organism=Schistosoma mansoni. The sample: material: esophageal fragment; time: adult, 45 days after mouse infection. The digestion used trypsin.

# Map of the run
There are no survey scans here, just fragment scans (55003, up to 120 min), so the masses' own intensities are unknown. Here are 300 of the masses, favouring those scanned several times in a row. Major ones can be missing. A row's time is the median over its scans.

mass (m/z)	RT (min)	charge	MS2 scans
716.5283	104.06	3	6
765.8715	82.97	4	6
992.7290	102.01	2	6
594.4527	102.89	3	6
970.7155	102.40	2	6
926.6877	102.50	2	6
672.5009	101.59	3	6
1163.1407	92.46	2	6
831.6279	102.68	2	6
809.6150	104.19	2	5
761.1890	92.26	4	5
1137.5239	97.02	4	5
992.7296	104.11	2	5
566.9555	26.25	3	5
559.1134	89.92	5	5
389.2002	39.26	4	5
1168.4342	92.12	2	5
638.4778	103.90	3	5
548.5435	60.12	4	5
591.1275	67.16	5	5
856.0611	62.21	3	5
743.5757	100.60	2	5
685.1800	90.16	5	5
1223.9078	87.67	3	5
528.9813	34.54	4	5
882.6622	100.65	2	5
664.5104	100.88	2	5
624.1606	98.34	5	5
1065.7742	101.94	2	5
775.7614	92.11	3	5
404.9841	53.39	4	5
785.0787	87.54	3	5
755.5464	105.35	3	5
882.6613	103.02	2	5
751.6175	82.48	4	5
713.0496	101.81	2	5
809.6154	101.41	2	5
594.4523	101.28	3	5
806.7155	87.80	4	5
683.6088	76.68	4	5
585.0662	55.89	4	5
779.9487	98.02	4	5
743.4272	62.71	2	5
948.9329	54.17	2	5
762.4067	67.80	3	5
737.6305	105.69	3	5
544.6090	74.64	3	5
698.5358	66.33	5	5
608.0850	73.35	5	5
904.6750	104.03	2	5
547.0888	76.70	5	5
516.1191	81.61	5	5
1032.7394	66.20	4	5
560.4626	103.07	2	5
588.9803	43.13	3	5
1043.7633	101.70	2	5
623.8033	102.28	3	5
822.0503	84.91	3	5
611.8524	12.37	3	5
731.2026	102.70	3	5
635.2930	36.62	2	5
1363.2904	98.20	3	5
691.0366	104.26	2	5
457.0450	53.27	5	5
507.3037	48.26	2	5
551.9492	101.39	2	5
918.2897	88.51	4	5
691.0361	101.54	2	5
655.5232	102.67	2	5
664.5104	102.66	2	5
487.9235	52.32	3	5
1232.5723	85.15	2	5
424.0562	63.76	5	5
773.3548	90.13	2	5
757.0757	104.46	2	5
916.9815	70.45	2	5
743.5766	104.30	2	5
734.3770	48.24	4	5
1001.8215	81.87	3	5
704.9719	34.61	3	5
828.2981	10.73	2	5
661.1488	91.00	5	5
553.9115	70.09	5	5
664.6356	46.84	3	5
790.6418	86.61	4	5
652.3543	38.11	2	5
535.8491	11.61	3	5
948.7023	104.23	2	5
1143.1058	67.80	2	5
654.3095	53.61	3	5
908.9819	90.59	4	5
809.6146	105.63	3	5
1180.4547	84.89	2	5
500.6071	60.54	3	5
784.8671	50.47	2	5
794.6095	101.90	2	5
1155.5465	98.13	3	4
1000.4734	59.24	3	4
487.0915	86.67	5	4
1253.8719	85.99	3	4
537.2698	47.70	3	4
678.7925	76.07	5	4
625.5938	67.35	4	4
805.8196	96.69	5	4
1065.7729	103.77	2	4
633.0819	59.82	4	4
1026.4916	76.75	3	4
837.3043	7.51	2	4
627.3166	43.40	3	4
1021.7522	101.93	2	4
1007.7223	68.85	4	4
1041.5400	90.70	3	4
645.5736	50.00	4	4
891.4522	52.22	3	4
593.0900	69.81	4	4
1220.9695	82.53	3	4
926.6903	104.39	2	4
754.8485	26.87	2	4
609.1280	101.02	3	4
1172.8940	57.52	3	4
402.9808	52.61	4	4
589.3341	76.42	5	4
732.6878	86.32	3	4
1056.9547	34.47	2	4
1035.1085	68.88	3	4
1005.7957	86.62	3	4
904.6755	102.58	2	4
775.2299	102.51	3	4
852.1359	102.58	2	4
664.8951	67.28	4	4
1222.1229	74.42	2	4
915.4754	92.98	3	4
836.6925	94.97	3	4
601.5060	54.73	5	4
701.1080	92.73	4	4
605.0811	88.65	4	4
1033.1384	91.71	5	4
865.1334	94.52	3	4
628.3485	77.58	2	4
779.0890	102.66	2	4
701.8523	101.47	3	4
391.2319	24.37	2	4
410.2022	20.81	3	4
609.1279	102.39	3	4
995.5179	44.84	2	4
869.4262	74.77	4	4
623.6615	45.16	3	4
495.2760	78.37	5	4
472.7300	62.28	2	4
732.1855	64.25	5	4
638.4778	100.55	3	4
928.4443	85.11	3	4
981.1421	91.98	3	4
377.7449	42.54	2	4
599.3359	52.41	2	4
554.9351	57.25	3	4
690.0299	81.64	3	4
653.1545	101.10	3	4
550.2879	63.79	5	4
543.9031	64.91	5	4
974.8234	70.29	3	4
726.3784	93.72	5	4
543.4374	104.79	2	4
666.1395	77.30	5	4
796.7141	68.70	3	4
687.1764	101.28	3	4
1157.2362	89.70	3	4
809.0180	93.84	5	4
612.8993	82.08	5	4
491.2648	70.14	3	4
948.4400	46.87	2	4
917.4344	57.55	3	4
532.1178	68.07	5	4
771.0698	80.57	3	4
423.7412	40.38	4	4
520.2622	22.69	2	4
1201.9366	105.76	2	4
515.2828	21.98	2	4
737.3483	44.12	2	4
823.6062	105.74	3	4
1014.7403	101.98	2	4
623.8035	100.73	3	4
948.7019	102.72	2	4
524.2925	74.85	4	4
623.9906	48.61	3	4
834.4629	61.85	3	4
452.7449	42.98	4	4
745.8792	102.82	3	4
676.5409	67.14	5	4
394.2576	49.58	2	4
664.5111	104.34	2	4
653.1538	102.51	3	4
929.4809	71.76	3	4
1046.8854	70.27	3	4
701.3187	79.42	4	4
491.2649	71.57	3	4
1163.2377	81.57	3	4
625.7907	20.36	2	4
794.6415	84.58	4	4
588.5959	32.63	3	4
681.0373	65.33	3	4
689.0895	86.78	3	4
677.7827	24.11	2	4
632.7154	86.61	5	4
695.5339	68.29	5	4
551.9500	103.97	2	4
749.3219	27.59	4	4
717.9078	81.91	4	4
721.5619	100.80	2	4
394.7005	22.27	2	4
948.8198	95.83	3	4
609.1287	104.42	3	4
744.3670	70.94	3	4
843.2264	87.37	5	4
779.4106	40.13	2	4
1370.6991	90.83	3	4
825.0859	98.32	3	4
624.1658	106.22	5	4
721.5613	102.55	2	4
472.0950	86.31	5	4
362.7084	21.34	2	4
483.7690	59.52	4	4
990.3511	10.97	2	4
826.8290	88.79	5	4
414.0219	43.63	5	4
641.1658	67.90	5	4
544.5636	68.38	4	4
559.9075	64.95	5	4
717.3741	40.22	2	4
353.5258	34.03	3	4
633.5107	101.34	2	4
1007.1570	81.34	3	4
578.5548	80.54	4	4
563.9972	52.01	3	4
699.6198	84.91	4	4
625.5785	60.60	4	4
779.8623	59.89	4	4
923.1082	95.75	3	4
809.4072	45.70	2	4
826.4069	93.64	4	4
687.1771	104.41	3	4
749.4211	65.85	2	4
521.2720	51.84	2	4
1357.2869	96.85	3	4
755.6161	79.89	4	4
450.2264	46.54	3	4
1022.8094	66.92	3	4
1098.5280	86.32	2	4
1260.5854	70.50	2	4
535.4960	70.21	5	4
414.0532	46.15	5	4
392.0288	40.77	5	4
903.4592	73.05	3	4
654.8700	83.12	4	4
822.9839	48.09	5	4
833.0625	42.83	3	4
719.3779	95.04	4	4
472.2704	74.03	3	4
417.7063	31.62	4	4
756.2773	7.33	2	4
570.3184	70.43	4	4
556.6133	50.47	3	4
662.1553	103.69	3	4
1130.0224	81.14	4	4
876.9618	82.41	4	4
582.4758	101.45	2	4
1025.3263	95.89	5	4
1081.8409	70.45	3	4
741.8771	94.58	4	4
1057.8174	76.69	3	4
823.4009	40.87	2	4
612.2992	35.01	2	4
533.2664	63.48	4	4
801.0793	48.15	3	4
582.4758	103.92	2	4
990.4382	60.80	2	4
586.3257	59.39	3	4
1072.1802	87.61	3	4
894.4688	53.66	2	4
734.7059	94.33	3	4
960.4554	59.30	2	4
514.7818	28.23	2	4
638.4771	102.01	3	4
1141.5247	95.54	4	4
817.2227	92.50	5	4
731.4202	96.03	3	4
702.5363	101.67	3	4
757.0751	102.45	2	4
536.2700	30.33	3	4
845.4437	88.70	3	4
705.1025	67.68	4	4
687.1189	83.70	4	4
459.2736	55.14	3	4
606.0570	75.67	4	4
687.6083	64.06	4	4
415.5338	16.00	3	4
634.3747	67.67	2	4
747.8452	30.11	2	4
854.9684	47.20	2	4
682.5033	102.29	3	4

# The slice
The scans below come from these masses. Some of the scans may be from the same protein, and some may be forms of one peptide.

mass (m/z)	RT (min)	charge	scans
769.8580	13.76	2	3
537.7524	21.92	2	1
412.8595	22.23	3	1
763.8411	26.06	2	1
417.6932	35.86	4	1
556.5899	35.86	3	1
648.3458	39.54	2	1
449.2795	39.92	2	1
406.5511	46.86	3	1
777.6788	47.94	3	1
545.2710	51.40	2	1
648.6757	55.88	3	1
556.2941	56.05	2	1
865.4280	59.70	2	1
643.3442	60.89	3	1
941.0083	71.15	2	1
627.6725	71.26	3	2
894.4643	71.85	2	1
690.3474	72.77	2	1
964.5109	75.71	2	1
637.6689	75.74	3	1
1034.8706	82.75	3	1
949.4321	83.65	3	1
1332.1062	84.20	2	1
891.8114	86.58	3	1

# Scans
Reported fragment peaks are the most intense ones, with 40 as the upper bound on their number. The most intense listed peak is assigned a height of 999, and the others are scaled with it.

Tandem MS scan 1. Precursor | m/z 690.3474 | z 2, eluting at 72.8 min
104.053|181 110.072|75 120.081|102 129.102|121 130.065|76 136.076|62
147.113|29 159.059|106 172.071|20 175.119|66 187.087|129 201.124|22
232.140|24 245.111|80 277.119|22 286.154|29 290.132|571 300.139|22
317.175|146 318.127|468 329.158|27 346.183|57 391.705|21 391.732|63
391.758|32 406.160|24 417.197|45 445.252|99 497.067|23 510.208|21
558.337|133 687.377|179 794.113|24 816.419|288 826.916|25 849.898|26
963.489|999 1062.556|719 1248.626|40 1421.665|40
Explained peaks: y1 175.119; y2 232.140; y3 346.183; y4 445.252; y5 558.337; y6 687.377; y7 816.419; y8 963.489; y9 1062.556; y10 1248.626; b2 318.127; b3 417.197; y3-NH3 329.158; a2 290.132; internal-NG 172.071; internal-FE 277.119; internal-WV 286.154; internal-FEE 406.160; immonium M 104.053; immonium F 120.081
ID: MWVFEELVNGR (0.90)

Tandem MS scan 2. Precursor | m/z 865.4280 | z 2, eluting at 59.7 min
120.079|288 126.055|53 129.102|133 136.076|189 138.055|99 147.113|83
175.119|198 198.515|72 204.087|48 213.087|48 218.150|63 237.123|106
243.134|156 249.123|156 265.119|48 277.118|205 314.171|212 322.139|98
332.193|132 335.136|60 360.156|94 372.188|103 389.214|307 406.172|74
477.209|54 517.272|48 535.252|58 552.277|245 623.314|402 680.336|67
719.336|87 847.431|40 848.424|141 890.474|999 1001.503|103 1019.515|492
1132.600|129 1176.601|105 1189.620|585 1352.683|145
Explained peaks: y1 175.119; y4 517.272; y5 680.336; y7 890.474; y8 1019.515; y9 1132.600; y10 1189.620; y11 1352.683; b2 277.118; y8-H2O 1001.503; b3-H2O 360.156; a2 249.123; internal-TY-CO 237.123; internal-IE 243.134; internal-TY 265.119; internal-TYG 322.139; immonium F 120.079; immonium Y 136.076
ID: FETYGIEPLYVQDR (0.98)

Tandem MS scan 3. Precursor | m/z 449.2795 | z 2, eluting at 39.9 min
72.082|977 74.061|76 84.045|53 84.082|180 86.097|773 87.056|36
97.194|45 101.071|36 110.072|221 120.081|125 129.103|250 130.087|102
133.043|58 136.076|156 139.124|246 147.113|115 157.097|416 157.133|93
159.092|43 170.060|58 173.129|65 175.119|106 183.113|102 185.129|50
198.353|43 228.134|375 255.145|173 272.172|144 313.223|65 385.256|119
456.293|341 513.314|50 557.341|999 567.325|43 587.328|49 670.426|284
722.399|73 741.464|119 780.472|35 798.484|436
Explained peaks: y1 175.119; y2 272.172; y3 385.256; y4 456.293; y5 557.341; y6 670.426; y7 741.464; y8 798.484; b2 157.097; b3 228.134; y2-NH3 255.145; y8-H2O 780.472; a2 129.103; internal-AL-CO 157.133; internal-AL 185.129; immonium V 72.082; immonium T 74.061; immonium L/I 86.097
ID: VGALTALPR (0.99)

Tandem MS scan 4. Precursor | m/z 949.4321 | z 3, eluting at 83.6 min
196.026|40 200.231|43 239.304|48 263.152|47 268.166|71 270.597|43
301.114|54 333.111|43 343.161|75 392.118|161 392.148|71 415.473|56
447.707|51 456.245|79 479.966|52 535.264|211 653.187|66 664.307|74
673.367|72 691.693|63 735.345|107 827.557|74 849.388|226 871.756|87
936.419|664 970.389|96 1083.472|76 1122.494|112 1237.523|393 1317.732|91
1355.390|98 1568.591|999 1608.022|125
Explained peaks: y4 535.264; y5 664.307; y6 735.345; y7 849.388; y8 936.419; y9 1122.494; y10 1237.523; b3 268.166; b8 970.389; b9 1083.472; internal-NDA 301.114; internal-LND 343.161; internal-LLND 456.245
ID: IGPYC(+57.02)YSELLNDAIDWSNAESIC(+57.02)R (0.90)

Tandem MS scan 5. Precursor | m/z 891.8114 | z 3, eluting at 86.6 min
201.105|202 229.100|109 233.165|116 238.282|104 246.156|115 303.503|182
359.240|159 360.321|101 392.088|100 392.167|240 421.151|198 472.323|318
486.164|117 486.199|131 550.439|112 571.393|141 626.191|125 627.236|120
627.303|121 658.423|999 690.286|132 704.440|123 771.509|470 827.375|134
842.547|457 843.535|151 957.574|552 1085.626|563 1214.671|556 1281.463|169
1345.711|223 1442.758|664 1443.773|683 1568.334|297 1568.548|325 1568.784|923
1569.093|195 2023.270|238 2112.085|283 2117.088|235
Explained peaks: y2 246.156; y3 359.240; y4 472.323; y5 571.393; y6 658.423; y7 771.509; y8 842.547; y9 957.574; y10 1085.626; y11 1214.671; y12 1345.711; y13 1442.758; b7-H2O 627.303; internal-PM-CO 201.105; internal-PM 229.100; internal-PMEQ 486.199; y13 M+1 1443.773
ID: ASNTLASLATITSPMEQDALSVLIAR (0.90)

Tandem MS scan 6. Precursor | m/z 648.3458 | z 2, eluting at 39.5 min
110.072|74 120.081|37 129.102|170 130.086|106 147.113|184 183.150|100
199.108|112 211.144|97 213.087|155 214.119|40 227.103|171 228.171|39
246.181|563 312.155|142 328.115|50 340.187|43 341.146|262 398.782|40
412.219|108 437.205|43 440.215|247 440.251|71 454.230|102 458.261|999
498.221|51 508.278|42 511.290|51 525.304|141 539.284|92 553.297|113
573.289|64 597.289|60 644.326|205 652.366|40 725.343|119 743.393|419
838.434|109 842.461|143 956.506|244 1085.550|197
Explained peaks: y1 147.113; y2 246.181; y4 458.261; y5 573.289; y6 644.326; y7 743.393; y8 842.461; y9 956.506; y10 1085.550; b2 211.144; b3 340.187; b4 454.230; b5 553.297; b6 652.366; b8 838.434; y1-H2O 129.102; y1-NH3 130.086; y2-H2O 228.171; y4-H2O 440.251; b4-NH3 437.205; a2 183.150; a5 525.304; internal-PE-CO 199.108; internal-DP 213.087; internal-NV 214.119; internal-PE 227.103; internal-PDV 312.155; internal-DPD 328.115; internal-PEN 341.146; internal-PENV 440.215; internal-PENVV 539.284
ID: LPENVVADPDVK (0.99)

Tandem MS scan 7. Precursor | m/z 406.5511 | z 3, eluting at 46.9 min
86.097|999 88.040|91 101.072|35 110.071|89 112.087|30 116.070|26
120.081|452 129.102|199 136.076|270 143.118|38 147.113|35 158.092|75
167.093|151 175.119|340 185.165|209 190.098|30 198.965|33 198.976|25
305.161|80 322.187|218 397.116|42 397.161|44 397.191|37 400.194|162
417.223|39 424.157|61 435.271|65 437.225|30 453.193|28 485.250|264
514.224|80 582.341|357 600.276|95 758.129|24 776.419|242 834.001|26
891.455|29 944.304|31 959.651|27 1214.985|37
Explained peaks: y1 175.119; y2 322.187; y3 485.250; y4 600.276; y1-NH3 158.092; y2-NH3 305.161; immonium L/I 86.097; immonium D 88.040; immonium Q 101.072; immonium R-NH3 112.087; immonium F 120.081; immonium Y 136.076
ID: KLFQTDYFR (0.90)

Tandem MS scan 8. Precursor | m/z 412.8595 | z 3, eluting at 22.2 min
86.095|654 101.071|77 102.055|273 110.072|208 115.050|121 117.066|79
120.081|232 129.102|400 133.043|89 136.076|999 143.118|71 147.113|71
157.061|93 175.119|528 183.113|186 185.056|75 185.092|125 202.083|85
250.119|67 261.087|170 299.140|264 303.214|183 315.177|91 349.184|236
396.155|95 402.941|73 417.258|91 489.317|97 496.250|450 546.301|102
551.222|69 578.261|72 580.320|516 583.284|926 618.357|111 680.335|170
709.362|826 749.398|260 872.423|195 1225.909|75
Explained peaks: y1 175.119; y2 303.214; y3 417.258; y4 580.320; y5 709.362; y6 872.423; b2 202.083; b2-NH3 185.056; immonium E 102.055; immonium Y 136.076
ID: SNYYEYNKR (0.99)

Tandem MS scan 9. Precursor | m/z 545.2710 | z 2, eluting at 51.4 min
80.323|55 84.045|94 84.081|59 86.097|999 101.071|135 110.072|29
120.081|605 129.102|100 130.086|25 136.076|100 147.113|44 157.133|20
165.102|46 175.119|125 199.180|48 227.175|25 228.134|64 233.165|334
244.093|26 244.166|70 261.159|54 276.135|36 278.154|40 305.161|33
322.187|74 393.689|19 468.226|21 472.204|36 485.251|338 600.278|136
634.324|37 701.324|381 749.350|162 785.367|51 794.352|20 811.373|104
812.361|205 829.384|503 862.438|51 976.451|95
Against scan 7, the neutral mass is about 128.10 Da lighter. The peaks in common include scan 7's y1, y2, y3 and y4.
Explained peaks: y1 175.119; y2 322.187; y3 485.251; y4 600.278; y5 701.324; y6 829.384; y7 976.451; b2 261.159; y2-NH3 305.161; y3-NH3 468.226; y6-H2O 811.373; y6-NH3 812.361; a2 233.165; internal-FQ 276.135; immonium Q-NH3 84.045; immonium L/I 86.097; immonium Q 101.071; immonium F 120.081; immonium Y 136.076
ID: LFQTDYFR (0.99)

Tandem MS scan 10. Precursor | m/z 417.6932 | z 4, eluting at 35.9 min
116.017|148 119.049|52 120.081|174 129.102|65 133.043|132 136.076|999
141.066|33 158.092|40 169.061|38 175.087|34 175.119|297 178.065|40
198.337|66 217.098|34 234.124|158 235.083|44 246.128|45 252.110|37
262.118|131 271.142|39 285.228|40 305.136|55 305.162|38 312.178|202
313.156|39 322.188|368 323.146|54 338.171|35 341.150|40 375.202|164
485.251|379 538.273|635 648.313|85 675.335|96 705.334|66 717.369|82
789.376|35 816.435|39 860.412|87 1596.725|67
Explained peaks: y1 175.119; y2 312.178; y4 538.273; y5 675.335; y5(2+) 338.171; y6 789.376; y7 860.412; b2 262.118; b3 375.202; y1-NH3 158.092; a2 234.124; internal-ANH 323.146; immonium F 120.081; immonium C(cam) 133.043
ID: NFIC(+57.02)C(+57.02)LANHPEHR (0.99)

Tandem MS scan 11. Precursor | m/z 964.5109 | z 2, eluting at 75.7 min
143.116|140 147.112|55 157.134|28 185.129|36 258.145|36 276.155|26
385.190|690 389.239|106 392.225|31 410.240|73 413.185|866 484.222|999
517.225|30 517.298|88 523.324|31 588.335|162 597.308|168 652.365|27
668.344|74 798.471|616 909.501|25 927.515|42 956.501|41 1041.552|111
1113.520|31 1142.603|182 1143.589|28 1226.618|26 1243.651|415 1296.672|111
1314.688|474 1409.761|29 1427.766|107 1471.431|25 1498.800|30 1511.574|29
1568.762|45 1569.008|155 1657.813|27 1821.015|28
Explained peaks: y1 147.112; y2 276.155; y3 389.239; y4 517.298; y5 588.335; y7 798.471; y8 927.515; y9 1041.552; y10 1142.603; y11 1243.651; y12 1314.688; y13 1427.766; y14 1498.800; y2-H2O 258.145; y8-H2O 909.501; y11-NH3 1226.618; y12-H2O 1296.672; y13-H2O 1409.761; b4-NH3 413.185; b5-NH3 484.222; b6-NH3 597.308; b7-NH3 668.344; b11-NH3 1113.520; internal-IA-CO 157.134; internal-IA 185.129; internal-PLAQ 410.240; internal-PLAQL 523.324; internal-PLAQLE 652.365
ID: QMGIALATTNEPLAQLEK (0.99)

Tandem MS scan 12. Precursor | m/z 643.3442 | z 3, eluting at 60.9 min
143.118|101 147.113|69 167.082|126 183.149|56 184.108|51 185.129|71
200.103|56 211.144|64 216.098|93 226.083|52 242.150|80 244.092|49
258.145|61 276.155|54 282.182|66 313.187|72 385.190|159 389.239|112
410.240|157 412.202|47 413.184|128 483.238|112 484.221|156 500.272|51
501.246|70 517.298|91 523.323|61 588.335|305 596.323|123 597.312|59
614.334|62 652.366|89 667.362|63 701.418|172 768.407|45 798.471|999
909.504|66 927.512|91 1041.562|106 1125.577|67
Same neutral mass as scan 11, at another charge, but 15 min earlier. The peaks in common include that scan's y1, y2, y3, y4, y5, y7, y8 and y9.
Explained peaks: y1 147.113; y2 276.155; y3 389.239; y4 517.298; y5 588.335; y6 701.418; y7 798.471; y8 927.512; y9 1041.562; b5 501.246; b6 614.334; y2-H2O 258.145; y4-NH3 500.272; y8-H2O 909.504; y10-NH3 1125.577; b4-H2O 412.202; b4-NH3 413.184; b5-H2O 483.238; b5-NH3 484.221; b6-H2O 596.323; b6-NH3 597.312; b7-H2O 667.362; b8-H2O 768.407; internal-PL-CO 183.149; internal-IA 185.129; internal-AQ 200.103; internal-PL 211.144; internal-TN 216.098; internal-NE-H2O 226.083; internal-QL 242.150; internal-NE 244.092; internal-PLA 282.182; internal-LAQ 313.187; internal-PLAQ 410.240; internal-PLAQL 523.323; internal-PLAQLE 652.366
ID: QMGIALATTNEPLAQLEK (0.99)

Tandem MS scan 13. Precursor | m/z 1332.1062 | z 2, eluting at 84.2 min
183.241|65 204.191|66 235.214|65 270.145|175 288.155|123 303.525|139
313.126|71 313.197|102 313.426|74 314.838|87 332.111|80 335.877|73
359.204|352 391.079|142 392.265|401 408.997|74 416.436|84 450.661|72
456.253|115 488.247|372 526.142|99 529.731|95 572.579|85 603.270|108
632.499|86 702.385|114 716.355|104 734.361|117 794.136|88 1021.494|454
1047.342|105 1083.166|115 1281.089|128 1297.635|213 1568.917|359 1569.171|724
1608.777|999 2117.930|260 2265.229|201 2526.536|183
Explained peaks: y3 359.204; y4 488.247; y5 603.270; y6 716.355; y9 1021.494; y11 1297.635; y14 1608.777; b3 288.155; b3-H2O 270.145; internal-SDE 332.111
ID: SSLYWSDESPVDYLSFALDEPSR (0.90)

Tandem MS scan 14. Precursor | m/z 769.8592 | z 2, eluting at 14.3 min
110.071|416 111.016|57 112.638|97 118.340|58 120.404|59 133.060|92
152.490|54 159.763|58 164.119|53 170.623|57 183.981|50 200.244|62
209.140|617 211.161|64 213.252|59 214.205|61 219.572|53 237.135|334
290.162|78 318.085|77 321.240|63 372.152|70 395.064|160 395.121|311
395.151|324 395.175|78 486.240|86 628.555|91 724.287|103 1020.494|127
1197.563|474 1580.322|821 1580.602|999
Explained peaks: y8 1020.494; b3 372.152; immonium H 110.071
ID: DQQFSQQQHQHK (0.55)

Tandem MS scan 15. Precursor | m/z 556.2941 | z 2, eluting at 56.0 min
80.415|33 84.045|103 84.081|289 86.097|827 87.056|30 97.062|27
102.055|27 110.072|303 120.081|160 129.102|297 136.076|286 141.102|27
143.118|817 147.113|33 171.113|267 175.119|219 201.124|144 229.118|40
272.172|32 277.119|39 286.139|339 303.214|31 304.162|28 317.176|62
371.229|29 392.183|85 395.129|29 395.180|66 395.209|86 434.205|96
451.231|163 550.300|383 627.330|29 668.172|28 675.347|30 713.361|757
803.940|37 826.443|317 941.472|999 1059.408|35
Explained peaks: y1 175.119; y2 304.162; y3 451.231; y4 550.300; y5 713.361; y6 826.443; y7 941.472; b2 171.113; b3 286.139; y3-NH3 434.205; a2 143.118; internal-DL-CO 201.124; internal-DL 229.118; internal-FE 277.119; internal-DLY 392.183; immonium E-H2O 84.045; immonium L/I 86.097; immonium E 102.055; immonium F 120.081; immonium Y 136.076
ID: AVDLYVFER (0.99)

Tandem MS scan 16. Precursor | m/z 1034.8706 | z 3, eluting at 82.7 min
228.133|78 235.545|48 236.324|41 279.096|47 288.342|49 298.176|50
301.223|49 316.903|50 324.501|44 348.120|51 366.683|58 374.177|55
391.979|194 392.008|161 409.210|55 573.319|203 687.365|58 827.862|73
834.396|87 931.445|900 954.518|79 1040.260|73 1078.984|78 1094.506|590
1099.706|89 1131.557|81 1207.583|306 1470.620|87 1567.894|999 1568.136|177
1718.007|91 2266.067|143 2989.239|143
Explained peaks: y5 573.319; y7 834.396; y8 931.445; y9 1094.506; y10 1207.583; y20(2+) 1131.557; b2 228.133; b9 954.518
ID: LNLNPSTTLPDLTTVDSLIYPTC(+57.02)PPGFR (0.90)

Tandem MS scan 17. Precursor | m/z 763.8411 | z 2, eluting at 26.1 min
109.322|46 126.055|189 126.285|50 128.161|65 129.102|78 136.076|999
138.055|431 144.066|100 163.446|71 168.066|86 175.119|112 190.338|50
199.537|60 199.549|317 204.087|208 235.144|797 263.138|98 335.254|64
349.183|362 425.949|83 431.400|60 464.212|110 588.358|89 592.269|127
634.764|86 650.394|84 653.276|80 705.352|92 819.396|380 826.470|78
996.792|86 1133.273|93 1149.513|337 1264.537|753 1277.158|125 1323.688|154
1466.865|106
Explained peaks: y1 175.119; y3 349.183; y4 464.212; y5 592.269; y6 705.352; y7 819.396; y10 1149.513; y11 1264.537; b2 263.138; a2 235.144; immonium Y 136.076
ID: YVDSNENLQDSSR (0.99)

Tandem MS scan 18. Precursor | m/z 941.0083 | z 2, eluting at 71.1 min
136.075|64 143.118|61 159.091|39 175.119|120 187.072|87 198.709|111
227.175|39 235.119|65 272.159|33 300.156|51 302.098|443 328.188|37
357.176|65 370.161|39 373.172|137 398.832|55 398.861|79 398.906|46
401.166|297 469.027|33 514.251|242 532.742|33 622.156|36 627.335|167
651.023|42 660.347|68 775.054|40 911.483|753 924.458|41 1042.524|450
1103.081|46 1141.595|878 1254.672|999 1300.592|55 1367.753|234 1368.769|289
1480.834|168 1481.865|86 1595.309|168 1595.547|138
Explained peaks: y1 175.119; y7 911.483; y8 1042.524; y9 1141.595; y10 1254.672; y11 1367.753; y12 1480.834; b2 187.072; b3 302.098; b4 401.166; b5 514.251; b6 627.335; y5-NH3 660.347; a4 373.172; internal-LI 227.175; internal-PH 235.119; internal-DVL 328.188
ID: DADVLIIVMPHQFLNR (0.99)

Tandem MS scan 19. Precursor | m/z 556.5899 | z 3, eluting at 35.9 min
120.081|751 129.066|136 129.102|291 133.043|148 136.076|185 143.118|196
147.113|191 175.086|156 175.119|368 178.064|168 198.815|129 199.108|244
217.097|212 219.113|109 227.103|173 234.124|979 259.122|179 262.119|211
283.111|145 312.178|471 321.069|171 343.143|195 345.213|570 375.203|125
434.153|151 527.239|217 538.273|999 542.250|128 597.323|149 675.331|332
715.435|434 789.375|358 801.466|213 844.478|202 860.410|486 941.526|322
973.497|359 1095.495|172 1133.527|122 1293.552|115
The same neutral mass as scan 10, at another charge and at about the same time. Shared peaks include that scan's b2, b3, y1, y2, y4, y5, y6 and y7.
Explained peaks: y1 175.119; y2 312.178; y4 538.273; y5 675.331; y6 789.375; y7 860.410; y8 973.497; y9 1133.527; y10 1293.552; b2 262.119; b3 375.203; a2 234.124; internal-PE-CO 199.108; internal-PE 227.103; internal-C(+57.02)C(+57.02) 321.069; internal-IC(+57.02)C(+57.02) 434.153; immonium F 120.081; immonium C(cam) 133.043
ID: NFIC(+57.02)C(+57.02)LANHPEHR (0.99)

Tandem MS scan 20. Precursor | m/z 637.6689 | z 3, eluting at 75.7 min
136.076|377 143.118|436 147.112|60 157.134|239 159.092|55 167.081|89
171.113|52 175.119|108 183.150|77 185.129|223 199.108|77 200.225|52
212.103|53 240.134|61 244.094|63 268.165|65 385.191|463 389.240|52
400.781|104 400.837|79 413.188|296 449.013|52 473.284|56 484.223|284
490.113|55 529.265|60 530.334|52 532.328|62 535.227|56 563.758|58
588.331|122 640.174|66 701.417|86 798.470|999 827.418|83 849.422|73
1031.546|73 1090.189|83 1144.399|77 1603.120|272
Relative to scan 11, this peptide measures about 17.02 Da lighter. Shared peaks include that scan's y1, y3, y5 and y7.
Explained peaks: y1 147.112; y3 389.240; y5 588.331; y6 701.417; y7 798.470; b4 413.188; b5 484.223; a4 385.191
ID: (-17.03)-QMGIALATTNEPLAQLEK (0.90)

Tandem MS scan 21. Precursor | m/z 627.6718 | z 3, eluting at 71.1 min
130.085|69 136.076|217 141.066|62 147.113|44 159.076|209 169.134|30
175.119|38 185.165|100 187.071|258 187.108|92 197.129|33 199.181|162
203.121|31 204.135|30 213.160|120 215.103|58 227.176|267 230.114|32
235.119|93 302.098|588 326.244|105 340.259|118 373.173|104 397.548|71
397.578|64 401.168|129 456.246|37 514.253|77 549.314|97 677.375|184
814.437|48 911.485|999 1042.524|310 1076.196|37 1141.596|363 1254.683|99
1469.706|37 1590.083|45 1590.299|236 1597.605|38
The same neutral mass as scan 18, at another charge and at about the same time. Recurring here: scan 18's b3, b4, b5, y1, y7, y8, y9 and y10.
Explained peaks: y1 175.119; y4 549.314; y5 677.375; y6 814.437; y7 911.485; y7(2+) 456.246; y8 1042.524; y9 1141.596; y10 1254.683; b2 187.071; b3 302.098; b4 401.168; b5 514.253; a2 159.076; a4 373.173; internal-VL-CO 185.165; internal-DV-CO 187.108; internal-LI-CO 199.181; internal-VL 213.160; internal-DV 215.103; internal-LI 227.176; internal-PH 235.119; internal-VLI 326.244; internal-LII 340.259
ID: DADVLIIVMPHQFLNR (0.99)

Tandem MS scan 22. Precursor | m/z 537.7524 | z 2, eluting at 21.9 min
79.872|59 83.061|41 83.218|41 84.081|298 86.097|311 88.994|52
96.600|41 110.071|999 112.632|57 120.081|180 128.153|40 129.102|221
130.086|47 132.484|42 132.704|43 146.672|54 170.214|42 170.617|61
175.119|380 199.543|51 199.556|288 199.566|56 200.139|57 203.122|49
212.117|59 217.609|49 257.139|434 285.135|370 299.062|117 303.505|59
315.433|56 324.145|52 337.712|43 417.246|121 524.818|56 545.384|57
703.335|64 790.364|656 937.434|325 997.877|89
Explained peaks: y1 175.119; y3 417.246; y6 703.335; y7 790.364; y8 937.434; b2 285.135; a2 257.139; immonium L/I 86.097; immonium H 110.071; immonium F 120.081
ID: HFSNGDIER (0.99)

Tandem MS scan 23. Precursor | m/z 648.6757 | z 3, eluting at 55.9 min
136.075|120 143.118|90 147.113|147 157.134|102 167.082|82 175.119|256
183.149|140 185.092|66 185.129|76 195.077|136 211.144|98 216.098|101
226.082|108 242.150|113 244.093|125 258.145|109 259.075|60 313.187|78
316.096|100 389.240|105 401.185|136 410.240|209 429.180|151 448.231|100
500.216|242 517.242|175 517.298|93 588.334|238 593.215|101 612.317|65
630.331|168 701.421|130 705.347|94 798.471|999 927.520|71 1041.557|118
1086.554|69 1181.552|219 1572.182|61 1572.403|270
Compared with scan 12, this peptide measures about 15.99 Da heavier. Recurring here: that scan's y1, y3, y4, y5, y6, y7, y8 and y9. Shifted by that mass: scan 12's b5 to 517.242, b6 to 630.331.
Explained peaks: y1 147.113; y3 389.240; y4 517.298; y5 588.334; y6 701.421; y7 798.471; y8 927.520; y9 1041.557; b5 517.242; b6 630.331; y2-H2O 258.145; b2-NH3 259.075; b3-NH3 316.096; b4-NH3 429.180; b5-NH3 500.216; b6-H2O 612.317; internal-IA-CO 157.134; internal-PL-CO 183.149; internal-IA 185.129; internal-PL 211.144; internal-TN 216.098; internal-NE-H2O 226.082; internal-QL 242.150; internal-NE 244.093; internal-LAQ 313.187; internal-PLAQ 410.240
ID: QM(+15.99)GIALATTNEPLAQLEK (0.99)

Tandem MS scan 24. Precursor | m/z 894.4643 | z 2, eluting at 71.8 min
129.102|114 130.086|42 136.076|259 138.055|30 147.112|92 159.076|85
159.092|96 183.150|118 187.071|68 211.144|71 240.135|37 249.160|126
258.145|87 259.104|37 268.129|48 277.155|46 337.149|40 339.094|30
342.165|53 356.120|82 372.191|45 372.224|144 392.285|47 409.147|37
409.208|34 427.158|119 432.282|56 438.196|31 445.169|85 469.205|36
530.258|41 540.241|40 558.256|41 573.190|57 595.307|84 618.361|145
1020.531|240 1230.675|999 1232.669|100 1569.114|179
Explained peaks: y1 147.112; y4 432.282; y5 618.361; y9 1020.531; y11 1230.675; b2 187.071; b6 445.169; b7 558.256; y1-H2O 129.102; y1-NH3 130.086; b6-H2O 427.158; b7-H2O 540.241; a2 159.076; a7 530.258; internal-LP-CO 183.150; internal-LP 211.144; internal-SGGG 259.104; immonium W 159.092
ID: DASGGGLPISESVWTALK (0.90)

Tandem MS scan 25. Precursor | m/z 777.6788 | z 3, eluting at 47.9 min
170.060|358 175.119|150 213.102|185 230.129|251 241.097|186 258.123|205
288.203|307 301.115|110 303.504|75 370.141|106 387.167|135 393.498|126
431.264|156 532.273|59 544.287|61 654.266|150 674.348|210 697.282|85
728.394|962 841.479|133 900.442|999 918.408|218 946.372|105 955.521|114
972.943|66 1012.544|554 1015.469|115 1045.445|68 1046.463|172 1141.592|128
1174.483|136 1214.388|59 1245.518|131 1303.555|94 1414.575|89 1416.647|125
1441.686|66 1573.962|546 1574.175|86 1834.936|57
Explained peaks: y4 431.264; y6 674.348; y8 900.442; y9 1015.469; y11 1303.555; y12 1416.647; y16(2+) 972.943; b2 258.123; b3 387.167; b11-NH3 1414.575; a2 230.129; internal-NEG 301.115
ID: WAEVYEHLC(+57.02)QDPENEGNLK (0.90)

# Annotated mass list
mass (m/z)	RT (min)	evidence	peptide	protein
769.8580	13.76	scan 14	DQQFSQQQHQHK (uncertain)	Putative 4.1 G protein (A0A3Q0KKT7), if the peptide is right
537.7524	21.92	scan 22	HFSNGDIER	C-type lectin domain-containing protein (A0A5K4F1D1)
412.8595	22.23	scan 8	SNYYEYNKR	C-type lectin domain-containing protein (A0A5K4F1D1)
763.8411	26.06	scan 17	YVDSNENLQDSSR	Putative 4.1 G protein (A0A3Q0KKT7)
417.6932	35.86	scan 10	NFIC(+57.02)C(+57.02)LANHPEHR	Glycerol-3-phosphate dehydrogenase [NAD(+)] (C4Q5J8)
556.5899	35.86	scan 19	NFIC(+57.02)C(+57.02)LANHPEHR	Glycerol-3-phosphate dehydrogenase [NAD(+)] (C4Q5J8)
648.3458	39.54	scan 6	LPENVVADPDVK	Glycerol-3-phosphate dehydrogenase [NAD(+)] (C4Q5J8)
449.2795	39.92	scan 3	VGALTALPR	Choline O-acetyltransferase (A0A3Q0KP43)
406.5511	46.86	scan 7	KLFQTDYFR	Glycerol-3-phosphate dehydrogenase [NAD(+)] (C4Q5J8)
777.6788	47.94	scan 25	WAEVYEHLC(+57.02)QDPENEGNLK	Choline O-acetyltransferase (A0A3Q0KP43)
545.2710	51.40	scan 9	LFQTDYFR	Glycerol-3-phosphate dehydrogenase [NAD(+)] (C4Q5J8)
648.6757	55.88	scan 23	QM(+15.99)GIALATTNEPLAQLEK	Glycerol-3-phosphate dehydrogenase [NAD(+)] (C4Q5J8)
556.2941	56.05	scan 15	AVDLYVFER	non-specific serine/threonine protein kinase (A0A5K4EZE5)
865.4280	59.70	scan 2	FETYGIEPLYVQDR	Putative 4.1 G protein (A0A3Q0KKT7)
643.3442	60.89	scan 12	QMGIALATTNEPLAQLEK	Glycerol-3-phosphate dehydrogenase [NAD(+)] (C4Q5J8)
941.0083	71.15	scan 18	DADVLIIVMPHQFLNR	Glycerol-3-phosphate dehydrogenase [NAD(+)] (C4Q5J8)
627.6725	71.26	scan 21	DADVLIIVMPHQFLNR	Glycerol-3-phosphate dehydrogenase [NAD(+)] (C4Q5J8)
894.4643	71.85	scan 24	DASGGGLPISESVWTALK	C-type lectin domain-containing protein (A0A5K4F1D1)
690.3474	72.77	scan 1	MWVFEELVNGR	Glycerol-3-phosphate dehydrogenase [NAD(+)] (C4Q5J8)
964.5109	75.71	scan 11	QMGIALATTNEPLAQLEK	Glycerol-3-phosphate dehydrogenase [NAD(+)] (C4Q5J8)
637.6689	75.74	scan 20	(-17.03)-QMGIALATTNEPLAQLEK	Glycerol-3-phosphate dehydrogenase [NAD(+)] (C4Q5J8)
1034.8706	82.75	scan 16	LNLNPSTTLPDLTTVDSLIYPTC(+57.02)PPGFR	C-type lectin domain-containing protein (A0A5K4F1D1)
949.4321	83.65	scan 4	IGPYC(+57.02)YSELLNDAIDWSNAESIC(+57.02)R	C-type lectin domain-containing protein (A0A5K4F1D1)
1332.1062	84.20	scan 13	SSLYWSDESPVDYLSFALDEPSR	C-type lectin domain-containing protein (A0A5K4F1D1)
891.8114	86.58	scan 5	ASNTLASLATITSPMEQDALSVLIAR	C-type lectin domain-containing protein (A0A5K4F1D1)

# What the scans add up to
- Scans 1, 6, 7, 9, 10, 11, 12, 18, 19, 20, 21 and 23: 7 peptides of Glycerol-3-phosphate dehydrogenase [NAD(+)] (C4Q5J8). These scans cover residues 38-48, 69-80, 85-100, 180-188, 274-291 and 339-351 of its 351 residues.
- Scans 2 and 17: 2 peptides of Putative 4.1 G protein (A0A3Q0KKT7). These scans cover residues 264-277 and 446-458 of its 1543 residues. Scan 14 may belong here too.
- Scans 3 and 25: 2 peptides of Choline O-acetyltransferase (A0A3Q0KP43). These scans cover residues 254-262 and 265-283 of its 683 residues.
- Scans 4, 5, 8, 13, 16, 22 and 24: 7 peptides of C-type lectin domain-containing protein (A0A5K4F1D1). These scans cover residues 201-226, 324-332, 562-593, 1324-1347, 1448-1475 and 1732-1749 of its 2153 residues.